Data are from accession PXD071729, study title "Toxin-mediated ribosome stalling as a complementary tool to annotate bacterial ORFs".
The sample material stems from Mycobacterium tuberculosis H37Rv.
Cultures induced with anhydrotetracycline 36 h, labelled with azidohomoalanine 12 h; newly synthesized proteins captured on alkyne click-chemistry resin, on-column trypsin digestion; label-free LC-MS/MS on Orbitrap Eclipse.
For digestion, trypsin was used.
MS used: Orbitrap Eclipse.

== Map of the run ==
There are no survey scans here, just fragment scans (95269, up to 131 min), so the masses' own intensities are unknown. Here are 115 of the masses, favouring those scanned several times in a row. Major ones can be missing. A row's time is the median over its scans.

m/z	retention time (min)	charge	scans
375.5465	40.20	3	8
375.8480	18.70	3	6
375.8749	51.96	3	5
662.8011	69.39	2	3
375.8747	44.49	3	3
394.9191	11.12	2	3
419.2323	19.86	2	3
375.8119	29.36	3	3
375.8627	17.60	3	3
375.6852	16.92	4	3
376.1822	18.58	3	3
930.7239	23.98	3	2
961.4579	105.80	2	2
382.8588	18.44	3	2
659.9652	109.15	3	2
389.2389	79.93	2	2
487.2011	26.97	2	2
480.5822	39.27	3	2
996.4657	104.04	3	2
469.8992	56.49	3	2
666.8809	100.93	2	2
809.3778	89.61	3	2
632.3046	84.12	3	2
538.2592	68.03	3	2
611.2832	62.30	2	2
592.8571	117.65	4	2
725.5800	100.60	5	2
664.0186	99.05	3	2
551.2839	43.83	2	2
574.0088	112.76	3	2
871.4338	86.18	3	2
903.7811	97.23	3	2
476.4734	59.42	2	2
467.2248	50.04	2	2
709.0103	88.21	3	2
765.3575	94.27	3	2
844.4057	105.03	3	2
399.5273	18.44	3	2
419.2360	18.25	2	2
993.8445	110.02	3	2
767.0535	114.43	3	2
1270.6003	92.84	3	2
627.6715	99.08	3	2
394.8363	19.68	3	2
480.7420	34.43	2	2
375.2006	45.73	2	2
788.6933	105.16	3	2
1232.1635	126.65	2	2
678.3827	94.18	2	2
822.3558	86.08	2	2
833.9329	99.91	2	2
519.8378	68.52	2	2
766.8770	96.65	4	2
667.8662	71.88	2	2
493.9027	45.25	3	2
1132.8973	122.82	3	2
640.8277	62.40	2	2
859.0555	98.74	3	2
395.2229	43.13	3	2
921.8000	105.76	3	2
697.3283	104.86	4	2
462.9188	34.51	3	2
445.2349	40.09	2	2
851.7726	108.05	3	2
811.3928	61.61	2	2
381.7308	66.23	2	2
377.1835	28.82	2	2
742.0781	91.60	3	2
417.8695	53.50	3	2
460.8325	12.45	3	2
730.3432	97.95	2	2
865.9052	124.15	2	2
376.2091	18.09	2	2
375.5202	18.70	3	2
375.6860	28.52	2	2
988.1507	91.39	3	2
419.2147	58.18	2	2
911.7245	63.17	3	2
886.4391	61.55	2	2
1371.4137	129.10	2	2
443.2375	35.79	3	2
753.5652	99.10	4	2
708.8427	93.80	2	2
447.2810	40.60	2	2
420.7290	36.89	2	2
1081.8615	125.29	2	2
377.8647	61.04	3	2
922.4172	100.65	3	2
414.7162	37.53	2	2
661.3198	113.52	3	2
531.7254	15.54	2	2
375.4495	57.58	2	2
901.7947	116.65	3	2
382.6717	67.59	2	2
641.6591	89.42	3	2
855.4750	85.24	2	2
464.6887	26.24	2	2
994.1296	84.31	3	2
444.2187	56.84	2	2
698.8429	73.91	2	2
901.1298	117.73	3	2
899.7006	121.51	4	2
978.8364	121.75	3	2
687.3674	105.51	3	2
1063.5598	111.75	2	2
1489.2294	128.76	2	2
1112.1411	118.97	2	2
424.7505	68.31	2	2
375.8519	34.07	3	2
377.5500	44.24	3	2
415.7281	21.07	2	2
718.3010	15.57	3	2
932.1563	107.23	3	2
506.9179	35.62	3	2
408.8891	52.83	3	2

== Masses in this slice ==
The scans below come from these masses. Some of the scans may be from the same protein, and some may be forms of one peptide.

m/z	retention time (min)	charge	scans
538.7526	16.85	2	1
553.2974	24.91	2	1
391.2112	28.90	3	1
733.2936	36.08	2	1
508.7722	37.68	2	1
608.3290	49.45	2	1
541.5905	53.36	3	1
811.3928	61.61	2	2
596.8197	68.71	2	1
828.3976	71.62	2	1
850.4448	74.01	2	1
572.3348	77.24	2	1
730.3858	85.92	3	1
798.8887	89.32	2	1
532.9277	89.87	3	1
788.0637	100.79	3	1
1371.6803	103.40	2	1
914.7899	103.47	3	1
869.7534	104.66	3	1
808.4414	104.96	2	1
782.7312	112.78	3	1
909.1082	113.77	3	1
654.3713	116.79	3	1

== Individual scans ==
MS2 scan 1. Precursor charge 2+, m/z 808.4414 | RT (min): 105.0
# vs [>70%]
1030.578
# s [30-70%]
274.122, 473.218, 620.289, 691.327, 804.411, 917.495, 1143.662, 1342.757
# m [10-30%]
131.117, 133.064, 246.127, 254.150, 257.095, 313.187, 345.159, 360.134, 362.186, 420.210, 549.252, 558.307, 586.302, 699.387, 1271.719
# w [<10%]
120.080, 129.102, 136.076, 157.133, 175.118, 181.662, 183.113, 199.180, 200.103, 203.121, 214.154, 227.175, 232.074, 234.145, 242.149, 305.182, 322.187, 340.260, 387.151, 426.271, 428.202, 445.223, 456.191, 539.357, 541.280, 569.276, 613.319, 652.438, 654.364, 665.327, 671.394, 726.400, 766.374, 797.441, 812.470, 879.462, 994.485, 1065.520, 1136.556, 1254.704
Suggested sequence: LC[+57.0215]AQILLLAAEDASK 99%
From: ATP-dependent Clp protease proteolytic subunit 1 (clpP1, P9WPC5)
Labelled peaks: 129.102 [y1-H2O]; 199.180 [int. IL-CO]; 200.103 [int. AQ]; 214.154 [int. QI-CO]; 227.175 [int. IL]; 232.074 [int. C[+57.0215]A]; 234.145 [y2]; 242.149 [int. QI]; 246.127 [a2]; 274.122 [b2]; 305.182 [y3]; 313.187 [int. AQI]; 340.260 [int. ILL]; 345.159 [b3]; 360.134 [int. C[+57.0215]AQ]; 387.151 [int. AAED]; 420.210 [y4]; 426.271 [int. AQIL]; 445.223 [a4]; 456.191 [b4-NH3]; 473.218 [b4]; 549.252 [y5]; 558.307 [a5]; 569.276 [b5-NH3]; 586.302 [b5]; 620.289 [y6]; 671.394 [a6]; 691.327 [y7]; 699.387 [b6]; 804.411 [y8]; 812.470 [b7]; 917.495 [y9]; 1030.578 [y10]; 1143.662 [y11]; 1254.704 [y12-NH3]; 1271.719 [y12]; 1342.757 [y13]
Probably mixed in: VMVGDGAMGTQLQAADLTLDDFR/3 at m/z 808.72, with 175.118 [y1]; 322.187 [y2]; 665.327 [y5]; 766.374 [y6]; 879.462 [y7]; 994.485 [y8]; 1065.520 [y9]; 1136.556 [y10]

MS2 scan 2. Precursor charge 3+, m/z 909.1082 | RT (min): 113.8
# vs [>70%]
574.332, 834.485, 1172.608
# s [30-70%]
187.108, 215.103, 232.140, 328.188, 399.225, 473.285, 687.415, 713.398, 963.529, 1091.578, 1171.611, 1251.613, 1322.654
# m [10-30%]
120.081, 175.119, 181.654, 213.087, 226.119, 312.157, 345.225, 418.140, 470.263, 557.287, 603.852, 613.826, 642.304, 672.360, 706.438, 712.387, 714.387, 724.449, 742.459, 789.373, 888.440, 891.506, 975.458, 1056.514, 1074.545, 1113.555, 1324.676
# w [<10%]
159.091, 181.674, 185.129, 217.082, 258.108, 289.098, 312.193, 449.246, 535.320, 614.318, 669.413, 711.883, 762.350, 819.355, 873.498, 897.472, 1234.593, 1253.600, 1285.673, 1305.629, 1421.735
Suggested sequence: DVLAAGDFWGGAGSVAC[+57.0215]QEFITQLGR 99%
From: ESAT-6-like protein EsxN (esxN, P9WNJ3) (or a close relative)
Labelled peaks: 120.081 [imm F]; 159.091 [imm W]; 175.119 [y1]; 185.129 [int. LA]; 187.108 [a2]; 215.103 [b2]; 232.140 [y2]; 258.108 [int. QE]; 289.098 [int. C[+57.0215]Q]; 328.188 [b3]; 345.225 [y3]; 399.225 [b4]; 418.140 [int. C[+57.0215]QE]; 470.263 [b5]; 473.285 [y4]; 574.332 [y5]; 614.318 [a7]; 642.304 [b7]; 669.413 [y6-H2O]; 687.415 [y6]; 789.373 [b8]; 834.485 [y7]; 963.529 [y8]; 975.458 [b9]; 1074.545 [y9-NH3]; 1091.578 [y9]; 1234.593 [y10-NH3]; 1251.613 [y10]; 1305.629 [y25²⁺]; 1322.654 [y11]; 1421.735 [y12]

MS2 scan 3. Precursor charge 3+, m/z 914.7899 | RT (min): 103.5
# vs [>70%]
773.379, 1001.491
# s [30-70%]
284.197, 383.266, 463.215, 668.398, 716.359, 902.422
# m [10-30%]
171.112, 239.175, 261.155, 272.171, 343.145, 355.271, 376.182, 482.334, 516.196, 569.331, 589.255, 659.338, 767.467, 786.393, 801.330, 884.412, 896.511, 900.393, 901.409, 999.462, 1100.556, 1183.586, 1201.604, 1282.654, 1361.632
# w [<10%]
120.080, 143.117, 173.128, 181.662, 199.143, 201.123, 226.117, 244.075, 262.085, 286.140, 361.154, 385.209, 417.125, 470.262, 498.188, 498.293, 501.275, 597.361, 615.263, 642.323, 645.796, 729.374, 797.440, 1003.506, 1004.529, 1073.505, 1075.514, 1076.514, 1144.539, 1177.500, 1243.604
Suggested sequence: VALVVDAVEGDDVVC[+57.0215]TVVEGGPVSDNK 99%
From: Pyruvate kinase (pyk, P9WKE5)
Labelled peaks: 143.117 [a2]; 171.112 [b2]; 173.128 [int. TV-CO]; 199.143 [int. VV]; 201.123 [int. TV]; 261.155 [y2]; 284.197 [b3]; 286.140 [int. VDA]; 343.145 [int. VC[+57.0215]T-H2O]; 355.271 [a4]; 361.154 [int. VC[+57.0215]T]; 376.182 [y3]; 383.266 [b4]; 385.209 [int. VVDA]; 417.125 [int. EGDD]; 463.215 [y4]; 482.334 [b5]; 597.361 [b6]; 659.338 [y6]; 668.398 [b7]; 716.359 [y7]; 767.467 [b8]; 773.379 [y8]; 884.412 [y9-H2O]; 896.511 [b9]; 902.422 [y9]; 1001.491 [y10]; 1073.505 [y21²⁺]; 1100.556 [y11]; 1183.586 [b12]; 1201.604 [y12]; 1282.654 [b13]; 1361.632 [y13]
Probably mixed in: NM[+15.9949]ITGAAQMDGAILVVAATDGPMPQTR/3 at m/z 915.78, with 262.085 [b2]; 501.275 [y4]; 729.374 [y6]; 786.393 [y7]; 1144.539 [y11]; 1177.500 [b12]; 1243.604 [y12]

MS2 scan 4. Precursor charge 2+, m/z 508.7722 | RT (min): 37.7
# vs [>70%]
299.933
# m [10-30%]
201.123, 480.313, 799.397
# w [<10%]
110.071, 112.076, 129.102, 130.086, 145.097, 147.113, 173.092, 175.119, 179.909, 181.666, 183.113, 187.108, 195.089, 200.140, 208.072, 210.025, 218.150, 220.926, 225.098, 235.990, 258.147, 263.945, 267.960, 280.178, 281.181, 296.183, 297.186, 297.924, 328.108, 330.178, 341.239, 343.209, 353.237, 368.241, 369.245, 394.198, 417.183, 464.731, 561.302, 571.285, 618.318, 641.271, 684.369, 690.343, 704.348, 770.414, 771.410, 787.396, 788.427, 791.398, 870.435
Suggested sequence: DIGERLDAK 99%
From: Pyruvate kinase (pyk, P9WKE5)
Labelled peaks: 129.102 [y1-H2O]; 130.086 [y1-NH3]; 147.113 [y1]; 200.140 [y2-H2O]; 201.123 [a2]; 218.150 [y2]; 258.147 [a3]; 571.285 [b5]; 684.369 [b6]; 770.414 [y7-H2O]; 788.427 [y7]; 799.397 [b7]; 870.435 [b8]

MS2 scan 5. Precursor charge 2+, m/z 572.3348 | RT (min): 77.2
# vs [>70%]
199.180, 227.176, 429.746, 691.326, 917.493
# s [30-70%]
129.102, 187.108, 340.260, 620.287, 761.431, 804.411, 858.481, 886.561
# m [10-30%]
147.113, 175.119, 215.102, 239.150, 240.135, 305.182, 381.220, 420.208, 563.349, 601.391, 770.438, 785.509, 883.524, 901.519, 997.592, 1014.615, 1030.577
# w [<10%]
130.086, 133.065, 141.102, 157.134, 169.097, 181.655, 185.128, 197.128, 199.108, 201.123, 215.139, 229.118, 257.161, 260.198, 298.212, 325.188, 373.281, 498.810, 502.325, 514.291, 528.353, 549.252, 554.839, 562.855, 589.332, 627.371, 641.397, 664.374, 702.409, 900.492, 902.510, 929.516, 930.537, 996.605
Compared with scan 1, this peptide measures about 472.21 Da lighter. The peaks in common include scan 1's y3, y4, y5, y6, y7, y8, y9 and y10. Shifted by that mass: that scan's b6 to 227.176 (b2 here), b7 to 340.260 (b3 here).
Suggested sequence: ILLLAAEDASK 99%
From: ATP-dependent Clp protease proteolytic subunit 1 (clpP1, P9WPC5)
Labelled peaks: 129.102 [y1-H2O]; 130.086 [y1-NH3]; 147.113 [y1]; 157.134 [int. LA-CO]; 185.128 [int. LA]; 199.180 [a2]; 227.176 [b2]; 298.212 [int. LLA]; 305.182 [y3]; 340.260 [b3]; 420.208 [y4]; 549.252 [y5]; 620.287 [y6]; 691.326 [y7]; 804.411 [y8]; 917.493 [y9]; 1030.577 [y10]

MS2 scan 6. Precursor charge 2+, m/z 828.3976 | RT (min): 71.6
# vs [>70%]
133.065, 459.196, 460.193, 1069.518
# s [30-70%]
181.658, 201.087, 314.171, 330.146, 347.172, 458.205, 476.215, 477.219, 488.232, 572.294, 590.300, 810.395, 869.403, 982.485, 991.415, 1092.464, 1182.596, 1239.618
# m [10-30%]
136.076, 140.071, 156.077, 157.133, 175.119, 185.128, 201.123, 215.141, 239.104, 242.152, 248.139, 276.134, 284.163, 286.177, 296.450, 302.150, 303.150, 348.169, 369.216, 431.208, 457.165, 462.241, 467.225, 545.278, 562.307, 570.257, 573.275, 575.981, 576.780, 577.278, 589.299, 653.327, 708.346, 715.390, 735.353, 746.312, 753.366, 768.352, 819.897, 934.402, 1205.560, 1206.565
Suggested sequence: SNSQGLSLTDSVYER 99%
From: ATP-dependent Clp protease proteolytic subunit 1 (clpP1, P9WPC5)
Labelled peaks: 136.076 [imm Y]; 175.119 [y1]; 457.165 [b5-NH3]; 467.225 [y3]; 570.257 [b6-NH3]; 653.327 [y5]; 768.352 [y6]; 869.403 [y7]; 982.485 [y8]; 1069.518 [y9]; 1182.596 [y10]; 1239.618 [y11]

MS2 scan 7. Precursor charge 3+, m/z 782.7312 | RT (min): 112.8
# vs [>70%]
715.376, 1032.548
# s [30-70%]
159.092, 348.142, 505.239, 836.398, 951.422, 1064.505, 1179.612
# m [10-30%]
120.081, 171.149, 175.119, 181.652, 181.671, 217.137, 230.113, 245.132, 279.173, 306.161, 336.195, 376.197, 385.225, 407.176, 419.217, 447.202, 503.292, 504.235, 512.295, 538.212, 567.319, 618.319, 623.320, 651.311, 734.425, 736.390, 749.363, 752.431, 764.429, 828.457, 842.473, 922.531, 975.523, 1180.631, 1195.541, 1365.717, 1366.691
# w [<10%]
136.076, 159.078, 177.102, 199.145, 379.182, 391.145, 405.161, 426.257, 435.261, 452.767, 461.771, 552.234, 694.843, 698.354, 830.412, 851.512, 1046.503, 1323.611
Suggested sequence: ENAKPVIVATQMLDSMIENSR 99%
From: Pyruvate kinase (pyk, P9WKE5)
Labelled peaks: 175.119 [y1]; 376.197 [y3]; 426.257 [b8²⁺]; 452.767 [b9-H2O²⁺]; 461.771 [b9²⁺]; 503.292 [b10-H2O²⁺]; 505.239 [y4]; 512.295 [b10²⁺]; 567.319 [b11-H2O²⁺]; 618.319 [y5]; 734.425 [b7-H2O]; 749.363 [y6]; 752.431 [b7]; 836.398 [y7]; 851.512 [b8]; 922.531 [b9]; 951.422 [y8]; 1046.503 [y9-H2O]; 1064.505 [y9]; 1195.541 [y10]; 1323.611 [y11]

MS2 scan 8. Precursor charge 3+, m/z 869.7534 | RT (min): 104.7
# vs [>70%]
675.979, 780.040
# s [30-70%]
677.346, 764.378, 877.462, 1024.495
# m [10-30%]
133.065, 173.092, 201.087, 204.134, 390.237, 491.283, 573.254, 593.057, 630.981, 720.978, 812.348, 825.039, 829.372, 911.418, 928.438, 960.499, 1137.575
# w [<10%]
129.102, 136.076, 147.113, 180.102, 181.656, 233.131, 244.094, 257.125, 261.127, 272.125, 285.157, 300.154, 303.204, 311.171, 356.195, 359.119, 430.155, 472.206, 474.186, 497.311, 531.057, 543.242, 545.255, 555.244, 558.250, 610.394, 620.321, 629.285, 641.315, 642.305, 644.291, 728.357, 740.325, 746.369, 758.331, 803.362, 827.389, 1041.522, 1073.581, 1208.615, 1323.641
Suggested sequence: AEASDVANAVLDGADALM[+15.9949]LSGETSVGK 99%
From: Pyruvate kinase (pyk, P9WKE5)
Labelled peaks: 129.102 [y1-H2O]; 147.113 [y1]; 173.092 [a2]; 201.087 [b2]; 204.134 [y2]; 233.131 [int. LM[+15.9949]-CO]; 244.094 [int. DGA]; 257.125 [int. ANA]; 261.127 [int. LM[+15.9949]]; 272.125 [b3]; 285.157 [int. VAN]; 300.154 [int. DAL]; 303.204 [y3]; 356.195 [int. VANA]; 359.119 [int. DGAD]; 390.237 [y4]; 474.186 [b5]; 491.283 [y5]; 545.255 [a6]; 555.244 [b6-H2O]; 573.254 [b6]; 620.321 [y6]; 644.291 [b7]; 677.346 [y7]; 740.325 [b8-H2O]; 746.369 [y8-H2O]; 758.331 [b8]; 764.378 [y8]; 812.348 [b9-NH3]; 829.372 [b9]; 877.462 [y9]; 911.418 [b10-NH3]; 928.438 [b10]; 960.499 [y10-CH4SO]; 1024.495 [y10]; 1041.522 [b11]; 1073.581 [y11-CH4SO]; 1137.575 [y11]; 1208.615 [y12]; 1323.641 [y13]

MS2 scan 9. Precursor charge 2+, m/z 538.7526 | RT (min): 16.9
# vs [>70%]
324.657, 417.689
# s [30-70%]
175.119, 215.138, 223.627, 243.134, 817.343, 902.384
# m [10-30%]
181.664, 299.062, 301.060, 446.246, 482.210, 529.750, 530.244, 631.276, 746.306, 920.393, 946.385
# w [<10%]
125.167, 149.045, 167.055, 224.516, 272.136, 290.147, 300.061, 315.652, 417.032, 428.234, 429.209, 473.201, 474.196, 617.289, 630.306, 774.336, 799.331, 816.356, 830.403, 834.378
Suggested sequence: IEADSDRDR 95%
From: ATP-dependent Clp protease proteolytic subunit 1 (clpP1, P9WPC5)
Labelled peaks: 175.119 [y1]; 215.138 [a2]; 243.134 [b2]; 272.136 [y2-H2O]; 290.147 [y2]; 315.652 [y5-H2O²⁺]; 324.657 [y5²⁺]; 417.689 [y7²⁺]; 428.234 [y3-H2O]; 446.246 [y3]; 473.201 [y8-H2O²⁺]; 474.196 [int. DSDR]; 482.210 [y8²⁺]; 529.750 [precursor-H2O²⁺]; 631.276 [y5-NH3]; 746.306 [y6-NH3]; 816.356 [y7-H2O]; 817.343 [y7-NH3]; 834.378 [y7]; 902.384 [b8]; 946.385 [y8-NH3]

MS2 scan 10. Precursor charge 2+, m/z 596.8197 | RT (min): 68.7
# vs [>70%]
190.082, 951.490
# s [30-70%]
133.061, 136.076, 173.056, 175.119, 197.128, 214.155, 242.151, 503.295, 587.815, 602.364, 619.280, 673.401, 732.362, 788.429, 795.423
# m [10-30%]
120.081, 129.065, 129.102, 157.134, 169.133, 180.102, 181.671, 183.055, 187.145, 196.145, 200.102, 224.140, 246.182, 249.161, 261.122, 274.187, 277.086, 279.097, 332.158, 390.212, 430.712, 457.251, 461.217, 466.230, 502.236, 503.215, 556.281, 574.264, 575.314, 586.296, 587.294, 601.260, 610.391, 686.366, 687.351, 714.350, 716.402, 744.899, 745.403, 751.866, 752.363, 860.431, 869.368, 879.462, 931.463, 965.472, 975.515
Suggested sequence: QLYDAVLQSR 99%
From: Ribosomal RNA small subunit methyltransferase I (rsmI, P9WGW7)
Labelled peaks: 136.076 [imm Y]; 175.119 [y1]; 214.155 [a2]; 224.140 [b2-H2O]; 242.151 [b2]; 390.212 [y3]; 502.236 [b4-H2O]; 503.215 [b4-NH3]; 503.295 [y4]; 587.815 [precursor-H2O²⁺]; 602.364 [y5]; 673.401 [y6]; 788.429 [y7]; 951.490 [y8]
Probably mixed in: ASAM[+15.9949]ELLQAAGN/2 at m/z 596.29, with 133.061 [y1]; 190.082 [y2]; 261.122 [y3]; 332.158 [y4]; 619.280 [b6]; 732.362 [b7]; 931.463 [b9]

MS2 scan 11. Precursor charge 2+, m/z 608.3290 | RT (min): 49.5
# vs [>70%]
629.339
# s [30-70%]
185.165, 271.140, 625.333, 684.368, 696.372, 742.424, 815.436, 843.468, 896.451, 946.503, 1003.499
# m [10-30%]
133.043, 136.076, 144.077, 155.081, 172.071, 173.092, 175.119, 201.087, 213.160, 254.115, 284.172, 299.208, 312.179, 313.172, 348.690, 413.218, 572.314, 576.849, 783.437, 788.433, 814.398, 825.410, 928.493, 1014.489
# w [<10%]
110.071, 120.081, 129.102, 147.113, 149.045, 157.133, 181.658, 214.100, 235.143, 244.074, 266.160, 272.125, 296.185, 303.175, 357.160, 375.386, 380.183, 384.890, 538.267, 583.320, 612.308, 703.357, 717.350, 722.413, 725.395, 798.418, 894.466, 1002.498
Suggested sequence: IVC[+57.0215]TLGPATQR 99%
From: Pyruvate kinase (pyk, P9WKE5)
Labelled peaks: 133.043 [imm C(cam)]; 175.119 [y1]; 185.165 [a2]; 213.160 [b2]; 303.175 [y2]; 572.314 [y5]; 612.308 [y6-NH3]; 629.339 [y6]; 725.395 [y7-NH3]; 742.424 [y7]; 843.468 [y8]; 1003.499 [y9]

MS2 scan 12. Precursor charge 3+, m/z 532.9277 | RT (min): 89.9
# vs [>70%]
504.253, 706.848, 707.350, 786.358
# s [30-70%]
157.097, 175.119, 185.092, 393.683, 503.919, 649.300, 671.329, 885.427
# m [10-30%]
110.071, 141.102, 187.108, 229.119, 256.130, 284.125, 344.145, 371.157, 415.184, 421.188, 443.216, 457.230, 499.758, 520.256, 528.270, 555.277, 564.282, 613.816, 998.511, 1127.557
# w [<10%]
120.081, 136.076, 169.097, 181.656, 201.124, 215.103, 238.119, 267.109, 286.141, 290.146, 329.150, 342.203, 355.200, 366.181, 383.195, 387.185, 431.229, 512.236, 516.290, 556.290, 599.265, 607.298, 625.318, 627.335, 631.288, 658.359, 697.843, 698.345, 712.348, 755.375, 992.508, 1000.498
Suggested sequence: SPADVELVHEVMDR 99%
From: Pyruvate kinase (pyk, P9WKE5)
Labelled peaks: 110.071 [imm H]; 141.102 [int. PA-CO]; 157.097 [a2]; 169.097 [int. PA]; 175.119 [y1]; 185.092 [b2]; 187.108 [int. DV-CO]; 201.124 [int. VE-CO]; 215.103 [int. DV]; 229.119 [int. VE]; 238.119 [b3-H2O]; 256.130 [b3]; 267.109 [int. HE]; 284.125 [int. PAD]; 286.141 [int. ADV]; 290.146 [y2]; 342.203 [int. VEL]; 344.145 [int. DVE]; 366.181 [int. VHE]; 371.157 [b4]; 383.195 [int. PADV]; 393.683 [y6²⁺]; 415.184 [int. ADVE]; 421.188 [y3]; 443.216 [y7²⁺]; 457.230 [int. DVEL]; 499.758 [y8²⁺]; 503.919 [y13³⁺]; 504.253 [y13³⁺ M+1]; 512.236 [int. PADVE]; 520.256 [y4]; 555.277 [y9-H2O²⁺]; 564.282 [y9²⁺]; 599.265 [b6]; 613.816 [y10²⁺]; 625.318 [int. PADVEL]; 631.288 [y5-H2O]; 649.300 [y5]; 671.329 [y11²⁺]; 697.843 [y12-H2O²⁺]; 698.345 [y12-H2O²⁺ M+1]; 706.848 [y12²⁺]; 707.350 [y12²⁺ M+1]; 712.348 [b7]; 755.375 [y13²⁺]; 786.358 [y6]; 885.427 [y7]; 998.511 [y8]; 1127.557 [y9]

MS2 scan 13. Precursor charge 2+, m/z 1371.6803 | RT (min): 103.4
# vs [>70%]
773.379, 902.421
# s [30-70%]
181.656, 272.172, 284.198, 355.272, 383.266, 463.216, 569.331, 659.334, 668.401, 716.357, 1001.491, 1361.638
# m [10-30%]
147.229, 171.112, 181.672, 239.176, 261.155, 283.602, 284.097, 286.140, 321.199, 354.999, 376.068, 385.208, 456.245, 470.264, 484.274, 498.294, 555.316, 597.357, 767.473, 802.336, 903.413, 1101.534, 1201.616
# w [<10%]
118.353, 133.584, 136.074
The same neutral mass as scan 3, at another charge and at about the same time. Recurring here: that scan's y4, y6, y7, y8, y9, y10, y12 and y13.
Suggested sequence: VALVVDAVEGDDVVC[+57.0215]TVVEGGPVSDNK 99%
From: Pyruvate kinase (pyk, P9WKE5)
Labelled peaks: 171.112 [b2]; 261.155 [y2]; 284.198 [b3]; 286.140 [int. VDA]; 355.272 [a4]; 383.266 [b4]; 385.208 [int. VVDA]; 463.216 [y4]; 597.357 [b6]; 659.334 [y6]; 668.401 [b7]; 716.357 [y7]; 767.473 [b8]; 773.379 [y8]; 902.421 [y9]; 1001.491 [y10]; 1201.616 [y12]; 1361.638 [y13]

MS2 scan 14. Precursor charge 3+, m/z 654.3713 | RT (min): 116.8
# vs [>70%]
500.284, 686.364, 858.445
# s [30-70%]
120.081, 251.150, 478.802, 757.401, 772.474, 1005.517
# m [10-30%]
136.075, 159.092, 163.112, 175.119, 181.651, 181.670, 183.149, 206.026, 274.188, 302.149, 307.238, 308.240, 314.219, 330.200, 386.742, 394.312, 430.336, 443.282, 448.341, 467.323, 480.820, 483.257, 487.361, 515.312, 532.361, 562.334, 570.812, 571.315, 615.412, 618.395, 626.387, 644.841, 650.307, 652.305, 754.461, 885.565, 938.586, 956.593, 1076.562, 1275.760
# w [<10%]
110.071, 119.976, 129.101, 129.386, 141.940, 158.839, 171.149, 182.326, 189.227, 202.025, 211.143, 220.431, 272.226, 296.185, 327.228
Suggested sequence: LHTPLPLLAFTAWPEVR 99%
From: Pyruvate kinase (pyk, P9WKE5)
Labelled peaks: 110.071 [imm H]; 120.081 [imm F]; 159.092 [imm W]; 175.119 [y1]; 183.149 [int. PL-CO]; 211.143 [int. PL]; 251.150 [b2]; 274.188 [y2]; 330.200 [b6²⁺]; 386.742 [b7²⁺]; 443.282 [b8²⁺]; 478.802 [b9²⁺]; 483.257 [y4-NH3]; 500.284 [y4]; 562.334 [b5]; 686.364 [y5]; 754.461 [b7-H2O]; 757.401 [y6]; 772.474 [b7]; 858.445 [y7]; 885.565 [b8]; 938.586 [b9-H2O]; 956.593 [b9]; 1005.517 [y8]; 1076.562 [y9]; 1275.760 [b12]

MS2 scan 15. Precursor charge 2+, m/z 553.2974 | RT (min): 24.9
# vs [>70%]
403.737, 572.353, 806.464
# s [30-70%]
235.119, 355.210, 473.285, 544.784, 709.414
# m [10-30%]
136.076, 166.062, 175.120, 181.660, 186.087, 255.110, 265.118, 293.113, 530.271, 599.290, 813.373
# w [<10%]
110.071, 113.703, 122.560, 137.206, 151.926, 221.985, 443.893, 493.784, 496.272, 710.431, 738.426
Suggested sequence: GGANPHVVQAR 99%
From: Uncharacterized PPE family protein PPE38 (PPE38, P9WHZ9)
Labelled peaks: 110.071 [imm H]; 175.120 [y1]; 186.087 [b3]; 235.119 [int. PH]; 355.210 [y6²⁺]; 403.737 [y7²⁺]; 473.285 [y4]; 496.272 [y9²⁺]; 544.784 [precursor-NH3²⁺]; 572.353 [y5]; 709.414 [y6]; 806.464 [y7]

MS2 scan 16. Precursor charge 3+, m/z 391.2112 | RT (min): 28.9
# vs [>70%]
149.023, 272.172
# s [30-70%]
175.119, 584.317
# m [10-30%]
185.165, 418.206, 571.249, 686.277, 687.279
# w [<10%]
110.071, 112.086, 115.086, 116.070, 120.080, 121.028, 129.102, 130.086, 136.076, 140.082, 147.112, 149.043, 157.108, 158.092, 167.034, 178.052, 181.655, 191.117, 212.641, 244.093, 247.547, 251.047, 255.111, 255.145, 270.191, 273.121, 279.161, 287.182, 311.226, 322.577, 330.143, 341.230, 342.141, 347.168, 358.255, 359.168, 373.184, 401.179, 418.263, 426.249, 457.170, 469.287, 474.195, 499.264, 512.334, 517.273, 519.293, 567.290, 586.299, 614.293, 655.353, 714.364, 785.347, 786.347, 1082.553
Suggested sequence: RLAQDAVAGDR 99%
From: Pyruvate kinase (pyk, P9WKE5)
Labelled peaks: 112.086 [imm R-NH3]; 157.108 [y1-H2O]; 158.092 [y1-NH3]; 175.119 [y1]; 244.093 [int. AGD]; 270.191 [b2]; 273.121 [y2-NH3]; 330.143 [y3-NH3]; 341.230 [b3]; 347.168 [y3]; 401.179 [y4-NH3]; 418.206 [y4]; 469.287 [b4]; 499.264 [b10²⁺]; 517.273 [y5]; 567.290 [b5-NH3]; 584.317 [b5]; 655.353 [b6]

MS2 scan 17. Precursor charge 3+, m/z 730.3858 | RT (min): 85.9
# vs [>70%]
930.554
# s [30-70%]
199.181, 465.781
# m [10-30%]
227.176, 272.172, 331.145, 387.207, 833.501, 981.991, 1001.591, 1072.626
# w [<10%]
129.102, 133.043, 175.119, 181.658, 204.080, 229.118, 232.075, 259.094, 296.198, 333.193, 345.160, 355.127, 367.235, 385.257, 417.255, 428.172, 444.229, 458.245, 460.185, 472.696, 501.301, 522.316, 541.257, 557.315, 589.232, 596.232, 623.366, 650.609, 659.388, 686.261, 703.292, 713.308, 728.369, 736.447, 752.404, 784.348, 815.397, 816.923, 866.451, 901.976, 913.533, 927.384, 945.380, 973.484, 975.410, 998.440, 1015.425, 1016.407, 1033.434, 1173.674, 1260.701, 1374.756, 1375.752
Suggested sequence: IIC[+57.0215]AVEENSTAAPPLTHIPR 99%
From: Pyruvate kinase (pyk, P9WKE5)
Labelled peaks: 133.043 [imm C(cam)]; 175.119 [y1]; 199.181 [a2]; 204.080 [int. C[+57.0215]A-CO]; 227.176 [b2]; 229.118 [int. VE]; 232.075 [int. C[+57.0215]A]; 259.094 [int. EE]; 272.172 [y2]; 331.145 [int. C[+57.0215]AV]; 345.160 [int. IC[+57.0215]A]; 385.257 [y3]; 387.207 [b3]; 417.255 [y7²⁺]; 444.229 [int. IC[+57.0215]AV]; 458.245 [b4]; 460.185 [int. C[+57.0215]AVE]; 465.781 [y8²⁺]; 501.301 [y9²⁺]; 522.316 [y4]; 557.315 [b5]; 623.366 [y5]; 659.388 [int. PPLTHI]; 736.447 [y6]; 752.404 [y14²⁺]; 815.397 [b7]; 816.923 [y15²⁺]; 833.501 [y7]; 866.451 [y16²⁺]; 901.976 [y17²⁺]; 913.533 [y8-NH3]; 930.554 [y8]; 973.484 [y18-NH3²⁺]; 981.991 [y18²⁺]; 1001.591 [y9]; 1072.626 [y10]; 1173.674 [y11]; 1260.701 [y12]; 1374.756 [y13]; 1375.752 [y13 M+1]

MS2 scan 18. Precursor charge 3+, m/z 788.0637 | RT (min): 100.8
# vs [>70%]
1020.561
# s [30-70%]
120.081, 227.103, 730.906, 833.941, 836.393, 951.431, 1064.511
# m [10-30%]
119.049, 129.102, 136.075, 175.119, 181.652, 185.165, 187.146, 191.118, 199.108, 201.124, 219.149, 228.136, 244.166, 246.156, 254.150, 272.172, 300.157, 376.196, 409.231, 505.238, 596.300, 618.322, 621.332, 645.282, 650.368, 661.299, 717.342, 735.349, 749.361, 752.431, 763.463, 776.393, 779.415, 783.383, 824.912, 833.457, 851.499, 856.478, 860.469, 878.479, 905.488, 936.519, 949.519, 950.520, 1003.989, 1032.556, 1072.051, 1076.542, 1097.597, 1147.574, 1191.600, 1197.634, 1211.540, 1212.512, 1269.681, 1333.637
Against scan 7, the neutral mass is about 16.00 Da heavier. Recurring here: that scan's b8, y1, y3, y4, y5, y6, y7 and y9. Shifted by that mass: scan 7's y10 to 1211.540.
Suggested sequence: ENAKPVIVATQM[+15.9949]LDSMIENSR 99%
From: Pyruvate kinase (pyk, P9WKE5)
Labelled peaks: 175.119 [y1]; 376.196 [y3]; 505.238 [y4]; 618.322 [y5]; 621.332 [b6-H2O]; 661.299 [y11-H2O²⁺]; 749.361 [y6]; 752.431 [b7]; 836.393 [y7]; 851.499 [b8]; 1064.511 [y9]; 1211.540 [y10]

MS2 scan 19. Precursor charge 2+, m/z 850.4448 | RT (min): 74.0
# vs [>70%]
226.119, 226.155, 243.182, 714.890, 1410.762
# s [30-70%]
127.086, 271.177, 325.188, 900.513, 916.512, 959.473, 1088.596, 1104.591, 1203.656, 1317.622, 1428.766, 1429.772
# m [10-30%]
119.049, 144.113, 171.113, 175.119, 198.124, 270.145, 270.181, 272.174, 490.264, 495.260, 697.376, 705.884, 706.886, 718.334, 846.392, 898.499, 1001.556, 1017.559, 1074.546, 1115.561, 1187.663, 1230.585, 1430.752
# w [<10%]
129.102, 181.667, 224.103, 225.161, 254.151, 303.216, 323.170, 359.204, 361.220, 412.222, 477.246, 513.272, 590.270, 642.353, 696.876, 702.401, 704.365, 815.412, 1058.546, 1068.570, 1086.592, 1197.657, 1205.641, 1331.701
Suggested sequence: VAVLSDGVLQQC[+57.0215]ASPR 99%
From: Trehalose import ATP-binding protein SugC (Rv2038c, O53482)
Labelled peaks: 171.113 [b2]; 175.119 [y1]; 270.181 [b3]; 272.174 [y2]; 359.204 [y3]; 590.270 [y5]; 642.353 [b7]; 718.334 [y6]; 846.392 [y7]; 959.473 [y8]; 1058.546 [y9]; 1115.561 [y10]; 1230.585 [y11]; 1317.622 [y12]

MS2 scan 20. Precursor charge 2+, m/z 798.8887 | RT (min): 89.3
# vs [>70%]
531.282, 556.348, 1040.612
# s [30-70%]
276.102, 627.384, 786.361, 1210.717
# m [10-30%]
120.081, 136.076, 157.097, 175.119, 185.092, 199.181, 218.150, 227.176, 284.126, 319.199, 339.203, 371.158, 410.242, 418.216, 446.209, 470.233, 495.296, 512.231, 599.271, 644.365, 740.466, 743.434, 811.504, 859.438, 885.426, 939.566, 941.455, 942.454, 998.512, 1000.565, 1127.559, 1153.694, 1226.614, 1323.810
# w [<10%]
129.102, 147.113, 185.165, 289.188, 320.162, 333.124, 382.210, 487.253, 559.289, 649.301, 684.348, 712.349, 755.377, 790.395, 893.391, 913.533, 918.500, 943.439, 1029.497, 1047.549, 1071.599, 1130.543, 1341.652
The same neutral mass as scan 12, in a different charge state. Recurring here: that scan's b7, y1, y5, y6, y7, y8, y9 and y13²⁺.
Suggested sequence: SPADVELVHEVMDR 99%
From: Pyruvate kinase (pyk, P9WKE5)
Labelled peaks: 157.097 [a2]; 175.119 [y1]; 185.092 [b2]; 284.126 [int. PAD]; 371.158 [b4]; 470.233 [b5]; 599.271 [b6]; 649.301 [y5]; 712.349 [b7]; 755.377 [y13²⁺]; 786.361 [y6]; 885.426 [y7]; 998.512 [y8]; 1127.559 [y9]; 1226.614 [y10]; 1341.652 [y11]

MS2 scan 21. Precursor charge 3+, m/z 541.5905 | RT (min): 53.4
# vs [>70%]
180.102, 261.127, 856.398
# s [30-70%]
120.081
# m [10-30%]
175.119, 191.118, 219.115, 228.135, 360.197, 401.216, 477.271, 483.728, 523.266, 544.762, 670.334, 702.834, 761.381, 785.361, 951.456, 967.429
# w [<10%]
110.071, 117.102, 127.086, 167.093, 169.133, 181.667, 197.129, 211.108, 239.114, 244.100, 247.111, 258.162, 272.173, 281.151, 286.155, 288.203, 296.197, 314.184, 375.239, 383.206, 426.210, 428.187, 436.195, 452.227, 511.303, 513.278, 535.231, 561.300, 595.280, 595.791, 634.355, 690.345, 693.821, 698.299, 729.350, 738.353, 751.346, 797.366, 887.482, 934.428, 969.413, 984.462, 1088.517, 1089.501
Suggested sequence: FASGATHW[+3.9949]AEGETVR 90%
From: Pyruvate kinase (pyk, P9WKE5)
Labelled peaks: 110.071 [imm H]; 120.081 [imm F]; 175.119 [y1]; 191.118 [a2]; 219.115 [b2]; 281.151 [y5²⁺]; 375.239 [y3]; 544.762 [y9²⁺]; 561.300 [y5]; 595.280 [y10²⁺]; 690.345 [y6]; 693.821 [y13-H2O²⁺]; 702.834 [y13²⁺]; 729.350 [y14-H2O²⁺]; 738.353 [y14²⁺]; 761.381 [y7]; 934.428 [y8-NH3]; 951.456 [y8]; 1088.517 [y9]

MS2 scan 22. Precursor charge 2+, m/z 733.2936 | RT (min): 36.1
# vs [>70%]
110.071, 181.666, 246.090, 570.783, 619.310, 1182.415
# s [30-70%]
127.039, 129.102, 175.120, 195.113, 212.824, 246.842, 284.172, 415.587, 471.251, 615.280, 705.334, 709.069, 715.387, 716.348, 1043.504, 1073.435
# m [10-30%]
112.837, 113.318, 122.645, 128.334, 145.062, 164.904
Suggested sequence: MNFSHGDYDDHK 90%
From: Pyruvate kinase (pyk, P9WKE5)
Labelled peaks: 110.071 [imm H]; 129.102 [y1-H2O]; 246.090 [b2]; 284.172 [y2]; 1073.435 [y9]; 1182.415 [b10]

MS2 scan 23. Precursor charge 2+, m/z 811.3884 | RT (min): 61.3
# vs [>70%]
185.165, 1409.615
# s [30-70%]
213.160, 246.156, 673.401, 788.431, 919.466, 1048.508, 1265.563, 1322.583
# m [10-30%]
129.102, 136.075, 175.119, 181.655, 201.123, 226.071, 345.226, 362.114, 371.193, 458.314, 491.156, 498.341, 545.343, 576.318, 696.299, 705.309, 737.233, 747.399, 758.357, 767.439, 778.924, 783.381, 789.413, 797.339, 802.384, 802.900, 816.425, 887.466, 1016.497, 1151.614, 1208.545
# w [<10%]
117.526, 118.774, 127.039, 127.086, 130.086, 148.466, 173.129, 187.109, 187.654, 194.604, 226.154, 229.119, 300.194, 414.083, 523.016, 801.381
Suggested sequence: IVSGGC[+57.0215]EMDQSIVAR 99%
From: Trehalose import ATP-binding protein SugC (Rv2038c, O53482)
Labelled peaks: 173.129 [int. SI-CO]; 175.119 [y1]; 185.165 [a2]; 187.109 [int. VS]; 201.123 [int. SI]; 213.160 [b2]; 246.156 [y2]; 300.194 [b3]; 345.226 [y3]; 362.114 [int. SGGC[+57.0215]]; 458.314 [y4]; 545.343 [y5]; 673.401 [y6]; 696.299 [y13-H2O²⁺]; 705.309 [y13²⁺]; 788.431 [y7]; 802.384 [precursor-H2O²⁺]; 919.466 [y8]; 1048.508 [y9]; 1208.545 [y10]; 1265.563 [y11]; 1322.583 [y12]; 1409.615 [y13]

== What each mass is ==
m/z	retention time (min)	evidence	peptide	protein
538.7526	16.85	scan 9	IEADSDRDR	clpP1
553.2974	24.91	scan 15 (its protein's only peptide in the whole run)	GGANPHVVQAR	PPE38 (rests on one peptide)
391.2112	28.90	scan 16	RLAQDAVAGDR	pyk
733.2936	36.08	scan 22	MNFSHGDYDDHK	pyk
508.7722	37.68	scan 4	DIGERLDAK	pyk
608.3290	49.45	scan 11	IVC[+57.0215]TLGPATQR	pyk
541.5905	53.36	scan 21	FASGATHW[+3.9949]AEGETVR	pyk
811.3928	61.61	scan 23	IVSGGC[+57.0215]EMDQSIVAR	Trehalose import ATP-binding protein SugC (O53482)
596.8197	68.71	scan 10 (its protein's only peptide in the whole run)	QLYDAVLQSR	rsmI (rests on one peptide)
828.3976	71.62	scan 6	SNSQGLSLTDSVYER	clpP1
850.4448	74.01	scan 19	VAVLSDGVLQQC[+57.0215]ASPR	Trehalose import ATP-binding protein SugC (O53482)
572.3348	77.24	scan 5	ILLLAAEDASK	clpP1
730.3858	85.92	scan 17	IIC[+57.0215]AVEENSTAAPPLTHIPR	pyk
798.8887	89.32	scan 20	SPADVELVHEVMDR	pyk
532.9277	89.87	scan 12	SPADVELVHEVMDR	pyk
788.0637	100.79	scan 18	ENAKPVIVATQM[+15.9949]LDSMIENSR	pyk
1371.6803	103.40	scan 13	VALVVDAVEGDDVVC[+57.0215]TVVEGGPVSDNK	pyk
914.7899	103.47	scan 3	VALVVDAVEGDDVVC[+57.0215]TVVEGGPVSDNK	pyk
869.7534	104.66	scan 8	AEASDVANAVLDGADALM[+15.9949]LSGETSVGK	pyk
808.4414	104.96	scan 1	LC[+57.0215]AQILLLAAEDASK	clpP1
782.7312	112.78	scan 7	ENAKPVIVATQMLDSMIENSR	pyk
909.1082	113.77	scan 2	DVLAAGDFWGGAGSVAC[+57.0215]QEFITQLGR	esxN (or a close relative)
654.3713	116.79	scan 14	LHTPLPLLAFTAWPEVR	pyk

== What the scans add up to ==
- Scans 1, 5, 6 and 9: 4 peptides of ATP-dependent Clp protease proteolytic subunit 1 (clpP1, P9WPC5). These scans cover residues 9-23, 44-58 and 165-173 of its 200 residues.
- Scans 3, 4, 7, 8, 11, 12, 13, 14, 16, 17, 18, 20, 21 and 22: 11 peptides of Pyruvate kinase (pyk, P9WKE5). These scans cover residues 7-17, 34-45, 78-92, 111-121, 129-155, 195-208, 267-287, 291-317, 329-348, 360-368 and 386-402 of its 472 residues.
- Scans 19 and 23: 2 peptides of Trehalose import ATP-binding protein SugC (Rv2038c, O53482). These scans cover residues 206-221 and 309-323 of its 357 residues.